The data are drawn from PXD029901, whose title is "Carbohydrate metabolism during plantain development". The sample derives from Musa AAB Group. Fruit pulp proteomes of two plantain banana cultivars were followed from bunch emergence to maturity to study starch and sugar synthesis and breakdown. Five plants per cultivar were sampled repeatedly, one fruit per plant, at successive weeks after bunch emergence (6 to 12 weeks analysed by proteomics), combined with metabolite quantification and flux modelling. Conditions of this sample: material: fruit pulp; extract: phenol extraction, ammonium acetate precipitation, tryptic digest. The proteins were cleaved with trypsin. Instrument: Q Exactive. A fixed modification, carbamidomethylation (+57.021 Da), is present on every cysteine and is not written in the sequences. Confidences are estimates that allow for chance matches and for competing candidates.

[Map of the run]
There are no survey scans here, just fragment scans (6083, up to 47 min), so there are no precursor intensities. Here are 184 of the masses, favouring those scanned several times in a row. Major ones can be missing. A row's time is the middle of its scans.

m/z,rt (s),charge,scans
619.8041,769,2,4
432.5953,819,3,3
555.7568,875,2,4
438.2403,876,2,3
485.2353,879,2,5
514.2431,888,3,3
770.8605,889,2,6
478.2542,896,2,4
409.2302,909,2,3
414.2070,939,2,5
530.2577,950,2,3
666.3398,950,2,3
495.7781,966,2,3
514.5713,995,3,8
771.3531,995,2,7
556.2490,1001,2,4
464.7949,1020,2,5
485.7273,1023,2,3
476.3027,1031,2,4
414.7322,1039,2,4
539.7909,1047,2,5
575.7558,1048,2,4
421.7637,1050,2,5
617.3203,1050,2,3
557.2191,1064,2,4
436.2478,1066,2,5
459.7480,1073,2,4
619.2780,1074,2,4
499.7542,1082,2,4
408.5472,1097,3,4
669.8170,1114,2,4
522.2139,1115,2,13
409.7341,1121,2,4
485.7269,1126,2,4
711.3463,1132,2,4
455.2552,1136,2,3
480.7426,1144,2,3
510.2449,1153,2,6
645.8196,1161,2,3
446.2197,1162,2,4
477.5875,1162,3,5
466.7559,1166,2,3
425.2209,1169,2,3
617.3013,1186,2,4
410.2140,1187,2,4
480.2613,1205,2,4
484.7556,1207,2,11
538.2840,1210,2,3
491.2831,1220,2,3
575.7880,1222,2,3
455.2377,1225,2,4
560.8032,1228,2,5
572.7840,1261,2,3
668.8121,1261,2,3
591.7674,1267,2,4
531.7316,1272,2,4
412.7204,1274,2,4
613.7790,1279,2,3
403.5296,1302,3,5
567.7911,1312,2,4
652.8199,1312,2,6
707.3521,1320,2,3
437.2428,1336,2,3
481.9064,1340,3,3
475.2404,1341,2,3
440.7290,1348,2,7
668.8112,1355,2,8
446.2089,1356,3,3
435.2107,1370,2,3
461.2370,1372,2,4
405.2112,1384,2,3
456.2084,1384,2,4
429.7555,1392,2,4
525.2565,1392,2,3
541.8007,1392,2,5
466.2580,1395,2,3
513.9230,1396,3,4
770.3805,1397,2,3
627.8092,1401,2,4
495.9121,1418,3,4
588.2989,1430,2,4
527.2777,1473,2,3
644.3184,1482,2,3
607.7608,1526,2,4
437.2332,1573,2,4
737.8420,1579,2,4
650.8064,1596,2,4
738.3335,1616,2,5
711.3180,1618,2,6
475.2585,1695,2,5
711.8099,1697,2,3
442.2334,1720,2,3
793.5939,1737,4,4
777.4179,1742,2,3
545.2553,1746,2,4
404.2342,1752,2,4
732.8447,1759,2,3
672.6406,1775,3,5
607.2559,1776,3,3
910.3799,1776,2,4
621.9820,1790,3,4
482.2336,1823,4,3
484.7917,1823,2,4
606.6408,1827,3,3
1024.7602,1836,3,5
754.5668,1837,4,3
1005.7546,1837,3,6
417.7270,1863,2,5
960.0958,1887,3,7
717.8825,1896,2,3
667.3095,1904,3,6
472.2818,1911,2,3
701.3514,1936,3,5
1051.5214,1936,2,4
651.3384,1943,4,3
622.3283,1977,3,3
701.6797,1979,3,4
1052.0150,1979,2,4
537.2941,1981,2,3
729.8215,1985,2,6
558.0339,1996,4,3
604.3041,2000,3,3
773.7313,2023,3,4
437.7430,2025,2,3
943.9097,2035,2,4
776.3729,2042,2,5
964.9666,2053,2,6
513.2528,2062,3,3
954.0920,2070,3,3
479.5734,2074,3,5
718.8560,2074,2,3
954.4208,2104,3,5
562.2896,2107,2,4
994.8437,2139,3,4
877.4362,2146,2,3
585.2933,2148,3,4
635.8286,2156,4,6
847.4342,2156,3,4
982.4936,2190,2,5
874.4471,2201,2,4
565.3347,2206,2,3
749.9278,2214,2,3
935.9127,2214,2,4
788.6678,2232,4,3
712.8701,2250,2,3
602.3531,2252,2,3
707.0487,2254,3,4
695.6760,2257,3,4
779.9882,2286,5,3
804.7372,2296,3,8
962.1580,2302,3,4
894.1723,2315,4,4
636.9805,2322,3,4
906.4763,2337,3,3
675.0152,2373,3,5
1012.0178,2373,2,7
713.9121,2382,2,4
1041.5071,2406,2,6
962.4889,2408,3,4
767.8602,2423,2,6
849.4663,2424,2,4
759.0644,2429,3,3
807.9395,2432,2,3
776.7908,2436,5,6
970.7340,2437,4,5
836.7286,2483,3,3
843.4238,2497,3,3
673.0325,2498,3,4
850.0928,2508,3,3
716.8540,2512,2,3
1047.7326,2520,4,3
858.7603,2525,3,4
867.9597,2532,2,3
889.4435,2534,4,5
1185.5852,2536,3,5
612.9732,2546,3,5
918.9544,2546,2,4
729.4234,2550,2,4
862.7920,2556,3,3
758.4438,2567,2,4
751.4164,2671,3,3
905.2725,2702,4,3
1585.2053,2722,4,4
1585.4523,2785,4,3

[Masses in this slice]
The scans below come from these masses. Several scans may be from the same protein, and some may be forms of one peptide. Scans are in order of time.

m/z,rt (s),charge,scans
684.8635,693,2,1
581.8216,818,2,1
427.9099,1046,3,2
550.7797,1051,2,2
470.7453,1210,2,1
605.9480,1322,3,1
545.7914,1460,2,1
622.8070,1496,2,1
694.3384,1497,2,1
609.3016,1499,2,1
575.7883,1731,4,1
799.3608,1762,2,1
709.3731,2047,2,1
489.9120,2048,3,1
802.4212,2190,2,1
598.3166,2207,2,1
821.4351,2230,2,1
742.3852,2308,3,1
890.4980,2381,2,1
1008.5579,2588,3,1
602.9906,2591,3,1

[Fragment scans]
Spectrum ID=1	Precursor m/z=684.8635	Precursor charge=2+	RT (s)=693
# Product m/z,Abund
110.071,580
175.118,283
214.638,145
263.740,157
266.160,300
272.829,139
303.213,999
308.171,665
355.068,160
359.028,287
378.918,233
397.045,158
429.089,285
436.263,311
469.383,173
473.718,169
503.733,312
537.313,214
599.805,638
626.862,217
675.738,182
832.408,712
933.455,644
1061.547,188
Leading candidate: AVHKTPTTDDKR, confident
Assigned peaks: imm H (110.071); y1 (175.118); internal-HK (266.160); y2 (303.213); b3 (308.171); b4 (436.263); b5 (537.313); y10 2+ (599.805); y7 (832.408); y8 (933.455); y9 (1061.547)

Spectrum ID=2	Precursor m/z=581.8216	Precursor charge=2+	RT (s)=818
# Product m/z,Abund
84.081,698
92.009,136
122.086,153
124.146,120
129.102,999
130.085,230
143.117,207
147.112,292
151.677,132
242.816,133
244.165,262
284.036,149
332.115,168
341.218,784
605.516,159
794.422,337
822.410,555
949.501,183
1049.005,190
Leading candidate: GRPPASANAPPK, fairly confident
Assigned peaks: imm K-NH3 (84.081); y1-H2O (129.102); y1-NH3 (130.085); y1 (147.112); y2 (244.165); y3 (341.218); a9 (794.422); b9 (822.410); y10 (949.501)

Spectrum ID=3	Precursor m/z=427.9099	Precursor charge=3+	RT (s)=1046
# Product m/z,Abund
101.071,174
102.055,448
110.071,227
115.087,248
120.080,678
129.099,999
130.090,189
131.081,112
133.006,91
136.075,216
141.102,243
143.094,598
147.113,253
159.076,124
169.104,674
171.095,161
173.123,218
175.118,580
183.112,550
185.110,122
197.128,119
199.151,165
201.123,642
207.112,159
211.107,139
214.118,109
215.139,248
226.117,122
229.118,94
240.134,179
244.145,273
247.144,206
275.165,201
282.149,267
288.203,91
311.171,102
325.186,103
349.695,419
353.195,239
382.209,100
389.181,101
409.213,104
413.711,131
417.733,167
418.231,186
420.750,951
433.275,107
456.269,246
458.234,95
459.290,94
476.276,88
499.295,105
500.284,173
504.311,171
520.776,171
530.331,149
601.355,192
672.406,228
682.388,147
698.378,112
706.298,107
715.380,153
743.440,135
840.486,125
Leading candidate: EVAAAPAAAASKPK, confident
Assigned peaks: a1 (102.055); y1 (147.113); a2 (201.123); b2-H2O (211.107); internal-AAA (214.118); b2 (229.118); internal-AAP (240.134); b3-H2O (282.149); internal-AAAP (311.171); internal-PAAAA (382.209); y9 2+ (420.750); y10 2+ (456.269); y4 (459.290); y5 (530.331); y7 (672.406); y8 (743.440); y9 (840.486)

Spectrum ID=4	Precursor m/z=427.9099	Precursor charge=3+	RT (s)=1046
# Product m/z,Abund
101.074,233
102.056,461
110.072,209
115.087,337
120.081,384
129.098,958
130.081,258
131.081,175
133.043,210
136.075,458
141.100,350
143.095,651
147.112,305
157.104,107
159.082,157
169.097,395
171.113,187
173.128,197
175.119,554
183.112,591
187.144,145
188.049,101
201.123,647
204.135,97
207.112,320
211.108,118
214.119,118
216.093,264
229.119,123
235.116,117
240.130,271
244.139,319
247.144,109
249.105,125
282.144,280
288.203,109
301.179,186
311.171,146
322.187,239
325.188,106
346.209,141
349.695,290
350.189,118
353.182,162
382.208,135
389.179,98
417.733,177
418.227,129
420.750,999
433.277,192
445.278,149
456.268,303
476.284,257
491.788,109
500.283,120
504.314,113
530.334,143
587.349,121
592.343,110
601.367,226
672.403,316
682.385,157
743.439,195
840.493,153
Same precursor as scan 3 and at about the same time. Recurring here: that scan's b2, y1, y5, y7, y8, y9, y9 2+ and y10 2+.
Leading candidate: EVAAAPAAAASKPK, confident
Assigned peaks: a1 (102.056); y1 (147.112); a2 (201.123); b2-H2O (211.108); internal-AAA (214.119); b2 (229.119); b3-H2O (282.144); internal-AAAP (311.171); b4-H2O (353.182); internal-PAAAA (382.208); y9 2+ (420.750); y10 2+ (456.268); y11 2+ (491.788); y5 (530.334); y6 (601.367); y7 (672.403); y8 (743.439); y9 (840.493)

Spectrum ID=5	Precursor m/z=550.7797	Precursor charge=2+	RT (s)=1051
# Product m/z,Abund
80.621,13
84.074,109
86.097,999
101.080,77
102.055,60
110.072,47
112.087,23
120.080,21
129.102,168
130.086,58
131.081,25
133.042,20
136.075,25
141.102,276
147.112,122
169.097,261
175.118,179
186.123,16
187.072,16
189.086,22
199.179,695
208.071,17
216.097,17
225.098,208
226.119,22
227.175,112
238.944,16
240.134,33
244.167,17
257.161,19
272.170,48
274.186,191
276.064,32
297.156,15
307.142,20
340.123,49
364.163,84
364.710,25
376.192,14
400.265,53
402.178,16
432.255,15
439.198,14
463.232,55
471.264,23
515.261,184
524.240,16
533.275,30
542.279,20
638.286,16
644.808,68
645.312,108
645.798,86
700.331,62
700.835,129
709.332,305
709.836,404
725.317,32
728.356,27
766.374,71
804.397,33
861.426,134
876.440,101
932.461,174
Leading candidate: APAGGGQVVGCK, confident
Assigned peaks: y1-H2O (129.102); y1-NH3 (130.086); imm C(cam) (133.042); a2 (141.102); y1 (147.112); b2 (169.097); internal-PAG (226.119); b3 (240.134); b4 (297.156); y2 (307.142); y3 (364.163); y4 (463.232); y11 2+ (515.261); y8 (804.397); y9 (861.426); y10 (932.461)

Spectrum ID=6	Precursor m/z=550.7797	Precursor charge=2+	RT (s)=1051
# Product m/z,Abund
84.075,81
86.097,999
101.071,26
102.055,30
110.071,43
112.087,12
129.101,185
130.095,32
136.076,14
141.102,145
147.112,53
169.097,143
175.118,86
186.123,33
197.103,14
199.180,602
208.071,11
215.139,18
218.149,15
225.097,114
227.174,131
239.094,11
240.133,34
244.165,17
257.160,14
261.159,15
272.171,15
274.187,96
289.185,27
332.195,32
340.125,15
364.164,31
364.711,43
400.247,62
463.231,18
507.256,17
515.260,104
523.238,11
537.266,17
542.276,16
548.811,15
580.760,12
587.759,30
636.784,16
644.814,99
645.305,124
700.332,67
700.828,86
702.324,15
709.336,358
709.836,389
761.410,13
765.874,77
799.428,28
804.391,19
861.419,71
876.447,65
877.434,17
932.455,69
Same precursor as scan 5 and at about the same time. Shared peaks include scan 5's b2, b3, y1, y3, y4, y9, y10 and y11 2+.
Leading candidate: APAGGGQVVGCK, fairly confident
Assigned peaks: imm Q (101.071); y1-H2O (129.101); a2 (141.102); y1 (147.112); b2 (169.097); b3 (240.133); y3 (364.164); y4 (463.231); y11 2+ (515.260); y9 (861.419); y10 (932.455)

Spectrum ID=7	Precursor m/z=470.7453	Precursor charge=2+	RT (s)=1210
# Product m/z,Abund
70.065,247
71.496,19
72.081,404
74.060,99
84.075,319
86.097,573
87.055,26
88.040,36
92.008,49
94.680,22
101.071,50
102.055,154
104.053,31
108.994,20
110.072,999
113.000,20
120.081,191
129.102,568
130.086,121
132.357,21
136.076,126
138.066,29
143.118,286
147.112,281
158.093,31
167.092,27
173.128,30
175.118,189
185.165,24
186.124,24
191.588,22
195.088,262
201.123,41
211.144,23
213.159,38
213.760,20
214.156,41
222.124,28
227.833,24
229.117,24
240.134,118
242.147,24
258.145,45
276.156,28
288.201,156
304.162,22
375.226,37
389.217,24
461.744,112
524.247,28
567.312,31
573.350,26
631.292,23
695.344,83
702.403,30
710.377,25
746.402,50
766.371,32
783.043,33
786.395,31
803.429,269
Leading candidate: HGSLEELR, confident
Assigned peaks: imm L/I (86.097); imm E (102.055); imm H (110.072); y1-NH3 (158.093); a2 (167.092); internal-SL-CO (173.128); y1 (175.118); b2 (195.088); internal-SL (201.123); internal-GSL-H2O (240.134); internal-GSL (258.145); y2 (288.201); precursor-H2O 2+ (461.744); b5 (524.247); y6 (746.402); b7 (766.371); y7-NH3 (786.395); y7 (803.429)

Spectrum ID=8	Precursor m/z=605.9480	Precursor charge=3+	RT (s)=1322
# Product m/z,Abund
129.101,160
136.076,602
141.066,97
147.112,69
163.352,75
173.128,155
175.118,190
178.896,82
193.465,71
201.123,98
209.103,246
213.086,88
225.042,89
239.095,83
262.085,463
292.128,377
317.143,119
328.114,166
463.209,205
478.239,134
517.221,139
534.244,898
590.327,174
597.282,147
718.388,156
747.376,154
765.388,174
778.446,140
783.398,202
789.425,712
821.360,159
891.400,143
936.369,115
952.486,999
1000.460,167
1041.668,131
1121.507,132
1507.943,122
Leading candidate: TVGHTVTSPDDTAAQCR, fairly confident
Assigned peaks: a2 (173.128); y1 (175.118); b2 (201.123); internal-PDD (328.114); y3 (463.209); b5-H2O (478.239); y9 2+ (517.221); y4 (534.244); b12-H2O 2+ (597.282); b8-H2O (765.388); b8 (783.398); y7 (821.360)

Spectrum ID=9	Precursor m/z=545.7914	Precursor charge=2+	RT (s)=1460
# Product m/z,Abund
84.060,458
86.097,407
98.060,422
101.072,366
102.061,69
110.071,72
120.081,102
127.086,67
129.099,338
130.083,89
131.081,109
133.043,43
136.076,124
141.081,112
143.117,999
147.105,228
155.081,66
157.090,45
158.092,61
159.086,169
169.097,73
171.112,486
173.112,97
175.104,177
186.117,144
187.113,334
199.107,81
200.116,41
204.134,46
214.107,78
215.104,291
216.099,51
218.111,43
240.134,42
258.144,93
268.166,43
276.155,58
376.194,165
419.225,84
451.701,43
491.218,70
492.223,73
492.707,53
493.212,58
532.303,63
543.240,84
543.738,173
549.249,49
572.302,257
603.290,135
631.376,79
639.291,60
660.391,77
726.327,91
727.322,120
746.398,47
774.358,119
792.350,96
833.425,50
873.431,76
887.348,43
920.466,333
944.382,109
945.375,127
Leading candidate: AVSSDVLSGQK, confident
Assigned peaks: imm L/I (86.097); a2 (143.117); b2 (171.112); b3-H2O (240.134); b3 (258.144); y4 (419.225); y5 (532.303); y6 (631.376); y7 (746.398); y8 (833.425); y9 (920.466)

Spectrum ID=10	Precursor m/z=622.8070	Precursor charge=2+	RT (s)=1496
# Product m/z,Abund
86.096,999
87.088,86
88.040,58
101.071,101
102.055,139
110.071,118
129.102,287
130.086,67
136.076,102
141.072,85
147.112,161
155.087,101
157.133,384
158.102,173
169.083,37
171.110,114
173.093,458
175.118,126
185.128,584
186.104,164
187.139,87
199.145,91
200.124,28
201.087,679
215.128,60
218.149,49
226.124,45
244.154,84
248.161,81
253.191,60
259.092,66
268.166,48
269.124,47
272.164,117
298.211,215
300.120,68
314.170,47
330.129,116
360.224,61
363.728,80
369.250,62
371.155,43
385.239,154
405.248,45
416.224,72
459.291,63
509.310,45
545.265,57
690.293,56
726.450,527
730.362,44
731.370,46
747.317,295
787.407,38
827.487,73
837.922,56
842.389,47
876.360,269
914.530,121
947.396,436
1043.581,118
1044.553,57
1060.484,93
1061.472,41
Leading candidate: ALIAEGNCGSPR, confident
Assigned peaks: imm L/I (86.096); imm E (102.055); a2 (157.133); y1 (175.118); b2 (185.128); b3 (298.211); internal-IAE (314.170); b4 (369.250); y4 (416.224); y6 (690.293); y7 (747.317); y8 (876.360); y9 (947.396); y10 (1060.484)

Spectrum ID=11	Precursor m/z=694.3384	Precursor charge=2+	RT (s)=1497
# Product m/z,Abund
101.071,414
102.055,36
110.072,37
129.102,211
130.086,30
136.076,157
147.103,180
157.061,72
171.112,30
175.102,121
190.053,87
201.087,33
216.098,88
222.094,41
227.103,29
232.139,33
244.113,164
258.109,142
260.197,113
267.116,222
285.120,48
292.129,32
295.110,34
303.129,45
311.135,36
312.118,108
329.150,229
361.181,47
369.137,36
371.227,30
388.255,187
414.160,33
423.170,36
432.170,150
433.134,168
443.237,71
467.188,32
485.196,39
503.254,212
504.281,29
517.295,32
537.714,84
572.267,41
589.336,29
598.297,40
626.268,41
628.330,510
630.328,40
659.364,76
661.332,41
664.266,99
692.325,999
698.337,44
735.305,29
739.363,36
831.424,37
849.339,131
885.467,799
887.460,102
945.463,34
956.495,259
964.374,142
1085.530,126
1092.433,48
Leading candidate: SSQEAPEAAEQLK, confident
Assigned peaks: imm Q (101.071); imm E (102.055); y1-H2O (129.102); y1-NH3 (130.086); b2-H2O (157.061); y2 (260.197); b3-H2O (285.120); b3 (303.129); y3-NH3 (371.227); y3 (388.255); b4-H2O (414.160); b4 (432.170); y8 2+ (443.237); b5-H2O (485.196); y4 (517.295); y11-H2O 2+ (598.297); y6 (659.364); y8 (885.467); y9 (956.495); y10 (1085.530)

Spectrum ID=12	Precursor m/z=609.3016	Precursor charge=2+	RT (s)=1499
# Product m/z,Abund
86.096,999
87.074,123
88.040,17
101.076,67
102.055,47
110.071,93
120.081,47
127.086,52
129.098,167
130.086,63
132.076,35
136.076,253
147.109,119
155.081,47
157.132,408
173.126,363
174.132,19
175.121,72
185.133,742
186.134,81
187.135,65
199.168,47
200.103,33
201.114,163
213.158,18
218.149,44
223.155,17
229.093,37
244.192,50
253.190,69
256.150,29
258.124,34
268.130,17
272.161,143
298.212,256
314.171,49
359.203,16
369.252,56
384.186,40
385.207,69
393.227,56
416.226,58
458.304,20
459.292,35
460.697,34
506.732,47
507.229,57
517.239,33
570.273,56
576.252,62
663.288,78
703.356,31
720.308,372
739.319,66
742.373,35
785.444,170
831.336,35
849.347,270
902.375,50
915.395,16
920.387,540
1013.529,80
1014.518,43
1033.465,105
Leading candidate: ALIAEGSCGSPR, confident
Assigned peaks: imm L/I (86.096); imm E (102.055); a2 (157.132); y1 (175.121); b3 (298.212); internal-IAE (314.171); y3 (359.203); b4 (369.252); y4 (416.226); y9 2+ (460.697); y10 2+ (517.239); y5 (576.252); y6 (663.288); y7 (720.308); y8-H2O (831.336); y8 (849.347); y9-H2O (902.375); y9 (920.387); y10 (1033.465)

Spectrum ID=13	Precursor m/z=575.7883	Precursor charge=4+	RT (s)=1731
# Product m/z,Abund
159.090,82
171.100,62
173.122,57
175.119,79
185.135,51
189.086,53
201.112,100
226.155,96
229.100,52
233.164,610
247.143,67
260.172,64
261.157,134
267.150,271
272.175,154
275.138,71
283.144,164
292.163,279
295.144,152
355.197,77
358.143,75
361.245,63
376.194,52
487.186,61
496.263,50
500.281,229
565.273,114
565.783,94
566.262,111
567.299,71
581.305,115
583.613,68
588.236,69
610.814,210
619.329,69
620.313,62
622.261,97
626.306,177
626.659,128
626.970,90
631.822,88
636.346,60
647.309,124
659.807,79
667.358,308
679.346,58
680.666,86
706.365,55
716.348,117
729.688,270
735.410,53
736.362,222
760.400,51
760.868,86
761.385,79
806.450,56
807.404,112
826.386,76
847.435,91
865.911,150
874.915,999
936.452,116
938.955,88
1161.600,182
Leading candidate: unknown

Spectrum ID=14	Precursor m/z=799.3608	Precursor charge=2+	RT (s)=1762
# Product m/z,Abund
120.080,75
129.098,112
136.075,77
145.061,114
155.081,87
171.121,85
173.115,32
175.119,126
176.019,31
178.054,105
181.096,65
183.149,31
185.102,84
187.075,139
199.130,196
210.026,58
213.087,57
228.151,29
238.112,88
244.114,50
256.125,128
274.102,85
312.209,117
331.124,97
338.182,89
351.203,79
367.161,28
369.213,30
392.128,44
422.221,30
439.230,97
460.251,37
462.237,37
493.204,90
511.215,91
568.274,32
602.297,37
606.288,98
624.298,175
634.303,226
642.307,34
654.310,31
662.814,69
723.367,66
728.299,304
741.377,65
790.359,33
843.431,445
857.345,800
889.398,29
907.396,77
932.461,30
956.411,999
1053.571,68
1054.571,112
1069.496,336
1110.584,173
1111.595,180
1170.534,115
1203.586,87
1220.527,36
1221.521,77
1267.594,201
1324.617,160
Leading candidate: SGEGPTLVECETYR, confident
Assigned peaks: imm Y (136.075); b2 (145.061); internal-GP (155.081); y1 (175.119); b3 (274.102); b4 (331.124); y2 (338.182); internal-GPTL (369.213); y3 (439.230); b6-H2O (511.215); y4 (568.274); b7-H2O (624.298); y10 2+ (634.303); b7 (642.307); y11 2+ (662.814); b8-H2O (723.367); y5 (728.299); b8 (741.377); precursor-H2O 2+ (790.359); y6 (857.345); y7 (956.411); y8 (1069.496); y9 (1170.534); y10 (1267.594); y11 (1324.617)

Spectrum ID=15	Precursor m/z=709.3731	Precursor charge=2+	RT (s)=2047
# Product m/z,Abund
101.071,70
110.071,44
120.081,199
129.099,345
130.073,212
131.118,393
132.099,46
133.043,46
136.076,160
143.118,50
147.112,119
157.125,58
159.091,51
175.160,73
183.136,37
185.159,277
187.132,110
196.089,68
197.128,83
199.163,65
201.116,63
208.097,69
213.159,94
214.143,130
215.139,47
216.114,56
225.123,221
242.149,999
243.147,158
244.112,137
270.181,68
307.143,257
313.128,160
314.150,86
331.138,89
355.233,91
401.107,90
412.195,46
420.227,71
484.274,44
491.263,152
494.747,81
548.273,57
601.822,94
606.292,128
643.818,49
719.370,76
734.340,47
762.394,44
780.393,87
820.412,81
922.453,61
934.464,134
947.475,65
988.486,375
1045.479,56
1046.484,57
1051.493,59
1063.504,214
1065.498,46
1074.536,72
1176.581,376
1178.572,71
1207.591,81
Leading candidate: LQIENTLDAICK, confident
Assigned peaks: imm Q (101.071); imm C(cam) (133.043); y1 (147.112); b2-NH3 (225.123); b2 (242.149); y2 (307.143); b3 (355.233); y3 (420.227); b4 (484.274); y4 (491.263); y5 (606.292); y11-H2O 2+ (643.818); y6 (719.370); y7 (820.412); y8 (934.464); y9-NH3 (1046.484); y9 (1063.504); y10 (1176.581)

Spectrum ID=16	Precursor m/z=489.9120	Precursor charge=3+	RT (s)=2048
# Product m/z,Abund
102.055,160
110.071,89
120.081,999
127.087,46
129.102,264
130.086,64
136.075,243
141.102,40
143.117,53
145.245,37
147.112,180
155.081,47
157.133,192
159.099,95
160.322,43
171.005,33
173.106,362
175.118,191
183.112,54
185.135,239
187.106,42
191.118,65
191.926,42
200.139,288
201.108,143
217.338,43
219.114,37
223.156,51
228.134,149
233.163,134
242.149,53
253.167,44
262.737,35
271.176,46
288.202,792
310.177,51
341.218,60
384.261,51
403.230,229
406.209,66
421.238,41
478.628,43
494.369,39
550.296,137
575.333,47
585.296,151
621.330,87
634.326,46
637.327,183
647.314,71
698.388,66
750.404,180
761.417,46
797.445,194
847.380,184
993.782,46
Leading candidate: AEIRDFDAFDLR, confident
Assigned peaks: imm E (102.055); imm F (120.081); y1 (175.118); y2-NH3 (271.176); y2 (288.202); y3 (403.230); y4 (550.296); b5 (585.296); y5 (621.330); y10 2+ (634.326); b11 2+ (647.314); b7 (847.380)

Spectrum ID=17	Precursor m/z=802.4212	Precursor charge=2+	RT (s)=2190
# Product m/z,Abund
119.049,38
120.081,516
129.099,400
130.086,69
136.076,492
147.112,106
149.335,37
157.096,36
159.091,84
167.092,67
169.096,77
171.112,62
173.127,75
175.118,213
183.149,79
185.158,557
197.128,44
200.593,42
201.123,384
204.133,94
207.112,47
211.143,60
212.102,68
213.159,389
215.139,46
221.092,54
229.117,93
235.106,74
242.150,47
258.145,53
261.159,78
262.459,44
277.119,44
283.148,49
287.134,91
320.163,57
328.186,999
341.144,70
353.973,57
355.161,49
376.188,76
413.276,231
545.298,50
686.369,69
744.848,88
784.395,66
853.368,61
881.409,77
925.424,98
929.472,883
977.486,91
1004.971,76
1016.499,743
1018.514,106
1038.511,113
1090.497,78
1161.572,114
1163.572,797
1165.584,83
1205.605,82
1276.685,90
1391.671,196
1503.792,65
Leading candidate: LVDIFSPNETELAR, fairly confident
Assigned peaks: imm F (120.081); y1 (175.118); internal-DI-CO (201.123); internal-FS-CO (207.112); internal-PN (212.102); b2 (213.159); internal-DI (229.117); internal-FS (235.106); internal-IF (261.159); b3 (328.186); internal-PNE (341.144); internal-DIF (376.188); y8 (929.472); y9 (1016.499); y10 (1163.572); y12 (1391.671)

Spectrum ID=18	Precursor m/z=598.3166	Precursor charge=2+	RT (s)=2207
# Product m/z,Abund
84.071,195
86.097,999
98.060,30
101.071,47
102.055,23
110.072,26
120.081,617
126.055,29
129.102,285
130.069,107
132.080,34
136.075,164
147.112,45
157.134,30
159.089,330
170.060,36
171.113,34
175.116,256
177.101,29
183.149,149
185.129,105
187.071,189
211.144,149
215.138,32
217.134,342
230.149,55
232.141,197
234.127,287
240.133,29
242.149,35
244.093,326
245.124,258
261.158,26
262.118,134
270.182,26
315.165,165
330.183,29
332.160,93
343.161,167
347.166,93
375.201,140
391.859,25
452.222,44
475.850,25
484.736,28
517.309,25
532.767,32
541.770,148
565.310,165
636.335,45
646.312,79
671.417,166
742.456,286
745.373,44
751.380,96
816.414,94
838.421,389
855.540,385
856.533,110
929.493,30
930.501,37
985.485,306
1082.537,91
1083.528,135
Leading candidate: IPFSWINYR, confident
Assigned peaks: imm L/I (86.097); imm F (120.081); imm Y (136.075); imm W (159.089); y1 (175.116); a2 (183.149); b2 (211.144); internal-PFS (332.160); y3 (452.222); y7-NH3 2+ (484.736); y8-H2O 2+ (532.767); y8 2+ (541.770); y4 (565.310); y5 (751.380); y6 (838.421); y7 (985.485); y8 (1082.537)

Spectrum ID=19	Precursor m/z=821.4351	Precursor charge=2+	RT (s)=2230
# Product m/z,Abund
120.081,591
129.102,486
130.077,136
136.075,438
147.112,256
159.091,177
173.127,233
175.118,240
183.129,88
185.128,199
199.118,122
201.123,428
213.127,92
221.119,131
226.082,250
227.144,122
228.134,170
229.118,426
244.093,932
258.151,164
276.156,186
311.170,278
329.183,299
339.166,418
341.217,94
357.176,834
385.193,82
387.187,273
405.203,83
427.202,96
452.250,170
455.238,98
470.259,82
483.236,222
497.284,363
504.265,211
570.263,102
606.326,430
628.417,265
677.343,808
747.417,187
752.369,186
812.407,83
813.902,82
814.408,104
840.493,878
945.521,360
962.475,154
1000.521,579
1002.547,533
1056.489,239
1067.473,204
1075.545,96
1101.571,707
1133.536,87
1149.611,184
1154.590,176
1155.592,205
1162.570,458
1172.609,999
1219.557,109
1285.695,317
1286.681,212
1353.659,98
Leading candidate: ENLLATCPDVLQLR, confident
Assigned peaks: y1 (175.118); internal-LA (185.128); b2-H2O (226.082); internal-NL (228.134); b2 (244.093); a3 (329.183); b3-H2O (339.166); internal-NLL (341.217); b3 (357.176); b4-H2O (452.250); b4 (470.259); y5 (628.417); y7 (840.493); y8 (1000.521); y9 (1101.571); y10-H2O (1154.590); y10-NH3 (1155.592); y10 (1172.609); y11 (1285.695)
Probably co-isolated: VETGVLKPGMVVTFGPTGLTTEVK, 3+, precursor 820.79. Ions: y1 (147.112); b2 (229.118); b4 (387.187); y9 (945.521); y10 (1002.547); y11 (1149.611)

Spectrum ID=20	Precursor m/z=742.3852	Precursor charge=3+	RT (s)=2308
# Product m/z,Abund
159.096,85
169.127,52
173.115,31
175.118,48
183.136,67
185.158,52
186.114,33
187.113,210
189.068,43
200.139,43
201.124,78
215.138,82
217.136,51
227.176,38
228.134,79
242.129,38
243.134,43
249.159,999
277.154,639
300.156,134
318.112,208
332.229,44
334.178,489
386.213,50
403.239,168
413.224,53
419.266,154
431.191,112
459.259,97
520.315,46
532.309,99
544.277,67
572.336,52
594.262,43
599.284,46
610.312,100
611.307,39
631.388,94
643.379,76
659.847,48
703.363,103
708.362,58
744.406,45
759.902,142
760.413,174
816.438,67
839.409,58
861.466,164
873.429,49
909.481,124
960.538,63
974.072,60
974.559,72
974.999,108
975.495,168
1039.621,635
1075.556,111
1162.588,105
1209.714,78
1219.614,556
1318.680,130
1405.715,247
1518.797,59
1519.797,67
Leading candidate: YLMGEILSVGSDVTEVEAGKK, confident
Assigned peaks: internal-MG (189.068); internal-LS (201.124); internal-EI-CO (215.138); internal-IL (227.176); internal-EI (243.134); a2 (249.159); b2 (277.154); internal-GEI (300.156); internal-MGE (318.112); y3 (332.229); y5 (532.309); b5 (594.262); y12 2+ (610.312); y6 (631.388); y13 2+ (659.847); y14 2+ (703.363); y15 2+ (759.902); y7 (760.413); y16 2+ (816.438); y8 (861.466); y18 2+ (909.481); y9 (960.538); y19 2+ (974.999); y19 2+ iso1 (975.495); y10 (1075.556); y11 (1162.588); y12 (1219.614); y13 (1318.680); y14 (1405.715); y15 (1518.797); y15 iso1 (1519.797)

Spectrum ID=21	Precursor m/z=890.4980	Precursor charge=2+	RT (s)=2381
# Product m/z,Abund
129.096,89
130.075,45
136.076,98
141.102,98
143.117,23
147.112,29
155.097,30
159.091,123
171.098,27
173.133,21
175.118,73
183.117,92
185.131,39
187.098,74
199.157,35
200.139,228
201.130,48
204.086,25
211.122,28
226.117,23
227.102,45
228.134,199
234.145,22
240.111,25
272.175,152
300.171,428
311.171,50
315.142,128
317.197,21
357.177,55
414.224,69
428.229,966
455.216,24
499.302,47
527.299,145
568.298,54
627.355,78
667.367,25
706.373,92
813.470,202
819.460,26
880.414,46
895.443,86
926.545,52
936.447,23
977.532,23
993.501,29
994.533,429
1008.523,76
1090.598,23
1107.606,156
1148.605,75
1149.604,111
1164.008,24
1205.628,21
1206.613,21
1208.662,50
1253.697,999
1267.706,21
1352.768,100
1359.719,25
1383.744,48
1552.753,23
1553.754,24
Leading candidate: LWQVPETLPEEVLVK, fairly confident
Assigned peaks: y1 (147.112); imm W (159.091); internal-QV-CO (200.139); internal-PE (227.102); internal-QV (228.134); a2 (272.175); b2 (300.171); internal-WQ (315.142); b3 (428.229); internal-PEEV (455.216); a4 (499.302); b4 (527.299); internal-PEEVL (568.298); y11 2+ (627.355); internal-PEEVLV (667.367); y7 (813.470); y8 (926.545); y11 (1253.697); y12 (1352.768)

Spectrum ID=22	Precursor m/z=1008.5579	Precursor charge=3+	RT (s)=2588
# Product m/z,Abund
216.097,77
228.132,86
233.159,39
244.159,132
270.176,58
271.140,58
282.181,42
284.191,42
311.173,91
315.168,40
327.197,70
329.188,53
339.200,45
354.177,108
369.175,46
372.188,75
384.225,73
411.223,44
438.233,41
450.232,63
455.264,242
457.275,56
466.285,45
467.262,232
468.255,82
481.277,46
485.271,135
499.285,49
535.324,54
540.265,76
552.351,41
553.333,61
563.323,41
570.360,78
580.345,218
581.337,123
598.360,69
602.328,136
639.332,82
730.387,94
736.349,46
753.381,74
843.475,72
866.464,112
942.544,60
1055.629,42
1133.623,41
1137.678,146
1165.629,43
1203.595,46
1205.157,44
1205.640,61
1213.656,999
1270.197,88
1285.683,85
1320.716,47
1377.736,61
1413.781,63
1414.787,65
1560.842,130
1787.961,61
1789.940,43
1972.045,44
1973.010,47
Leading candidate: IGVNTIPAIEEVNIFKDDIVIQFPNPK, confident
Assigned peaks: internal-NT (216.097); y4 2+ (228.132); b3 (270.176); internal-GVN (271.140); internal-IPA (282.181); internal-VNT (315.168); internal-GVNT (372.188); b4 (384.225); internal-PAIE (411.223); y4-NH3 (438.233); y4 (455.264); a5 (457.275); b5-H2O (467.262); b5 (485.271); internal-PAIEE (540.265); a6 (570.360); b6-H2O (580.345); b6-NH3 (581.337); b6 (598.360); y5 (602.328); internal-PAIEEV (639.332); y6 (730.387); y7 (843.475); y8 (942.544); y9 (1055.629); y21-NH3 2+ (1205.157); y21 2+ (1213.656); y22 2+ (1270.197); y11 (1285.683); y23 2+ (1320.716); y24 2+ (1377.736); y12 (1413.781); y12 iso1 (1414.787); y13 (1560.842); y15 (1787.961)

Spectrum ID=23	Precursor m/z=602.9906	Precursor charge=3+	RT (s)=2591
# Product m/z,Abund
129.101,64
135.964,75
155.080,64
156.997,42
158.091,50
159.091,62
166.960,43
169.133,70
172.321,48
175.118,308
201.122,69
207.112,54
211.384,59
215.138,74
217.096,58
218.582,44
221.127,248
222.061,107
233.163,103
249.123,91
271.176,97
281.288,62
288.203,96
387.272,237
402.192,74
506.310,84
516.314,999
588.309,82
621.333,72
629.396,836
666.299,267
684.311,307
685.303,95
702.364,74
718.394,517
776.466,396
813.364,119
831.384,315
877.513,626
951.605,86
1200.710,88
Leading candidate: EGVHNFFVTFIEVLR, confident
Assigned peaks: y1-NH3 (158.091); y1 (175.118); internal-VT (201.122); internal-TF-CO (221.127); internal-TF (249.123); y2-NH3 (271.176); y2 (288.203); y3 (387.272); y4 (516.314); y5 (629.396); b6-H2O (666.299); b6 (684.311); y6 (776.466); b7-H2O (813.364); b7 (831.384); y7 (877.513)

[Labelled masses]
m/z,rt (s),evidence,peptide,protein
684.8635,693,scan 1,AVHKTPTTDDKR,Nascent polypeptide-associated complex subunit beta (A0A804ISD8)
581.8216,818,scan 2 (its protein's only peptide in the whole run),GRPPASANAPPK,Coatomer subunit delta (A0A804IKY2) (rests on one peptide)
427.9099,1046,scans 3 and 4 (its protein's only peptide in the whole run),EVAAAPAAAASKPK,(wild Malaysian banana) hypothetical protein (A0A804IBP1) (rests on one peptide)
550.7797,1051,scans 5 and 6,APAGGGQVVGCK,(wild Malaysian banana) hypothetical protein (A0A804I415)
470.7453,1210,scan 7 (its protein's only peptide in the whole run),HGSLEELR,Uncharacterized protein (A0A804JZM5) (rests on one peptide)
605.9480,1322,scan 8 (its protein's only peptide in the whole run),TVGHTVTSPDDTAAQCR,Phosphomannomutase (A0A804KN49) (rests on one peptide)
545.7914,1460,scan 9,AVSSDVLSGQK,Pyruvate dehydrogenase E1 component subunit alpha (A0A804J6V2)
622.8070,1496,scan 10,ALIAEGNCGSPR,Glucose-6-phosphate isomerase (A0A8D7F096)
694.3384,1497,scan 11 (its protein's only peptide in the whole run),SSQEAPEAAEQLK,acetyl-CoA carboxytransferase (A0A804INP2) (rests on one peptide)
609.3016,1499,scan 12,ALIAEGSCGSPR,a variant or close relative of Glucose-6-phosphate isomerase (A0A8D7F096)
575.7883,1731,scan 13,unassigned,-
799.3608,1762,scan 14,SGEGPTLVECETYR,Pyruvate dehydrogenase E1 component subunit alpha (A0A804J6V2)
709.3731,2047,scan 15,LQIENTLDAICK,Glucose-6-phosphate isomerase (A0A8D7F096)
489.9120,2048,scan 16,AEIRDFDAFDLR,Dual specificity protein phosphatase 4 (A0A804K627)
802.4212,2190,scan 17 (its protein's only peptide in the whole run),LVDIFSPNETELAR,Ribokinase (A0A804HLT1) (rests on one peptide)
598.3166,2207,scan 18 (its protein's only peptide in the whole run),IPFSWINYR,Acyl-[acyl-carrier-protein] desaturase (A0A804JLS6) (rests on one peptide)
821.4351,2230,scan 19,ENLLATCPDVLQLR,(wild Malaysian banana) hypothetical protein (A0A804I415)
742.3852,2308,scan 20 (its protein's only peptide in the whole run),YLMGEILSVGSDVTEVEAGKK,(wild Malaysian banana) hypothetical protein (A0A804LAB6) (rests on one peptide)
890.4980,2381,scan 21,LWQVPETLPEEVLVK,NAD(P)H dehydrogenase (quinone) (A0A804HYR4)
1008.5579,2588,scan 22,IGVNTIPAIEEVNIFKDDIVIQFPNPK,Nascent polypeptide-associated complex subunit beta (A0A804ISD8)
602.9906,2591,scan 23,EGVHNFFVTFIEVLR,Glucose-6-phosphate isomerase (A0A8D7F096)

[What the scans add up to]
- Scans 1 and 22: 2 peptides of Nascent polypeptide-associated complex subunit beta (GSMUA_127840.1, A0A804ISD8, Musa acuminata). These scans cover residues 86-97 and 105-131 of its 216 residues.
- Scans 5, 6 and 19: 2 peptides of (wild Malaysian banana) hypothetical protein (GSMUA_72830.1, A0A804I415, Musa acuminata). These scans cover residues 164-189 of its 254 residues.
- Scans 9 and 14: 2 peptides of Pyruvate dehydrogenase E1 component subunit alpha (GSMUA_273100.1, A0A804J6V2, Musa acuminata). These scans cover residues 53-63 and 309-322 of its 429 residues.
- Scans 10, 12, 15 and 23: 4 peptides of Glucose-6-phosphate isomerase (GSMUA_232870.1, A0A8D7F096, Musa acuminata) or of its close relatives.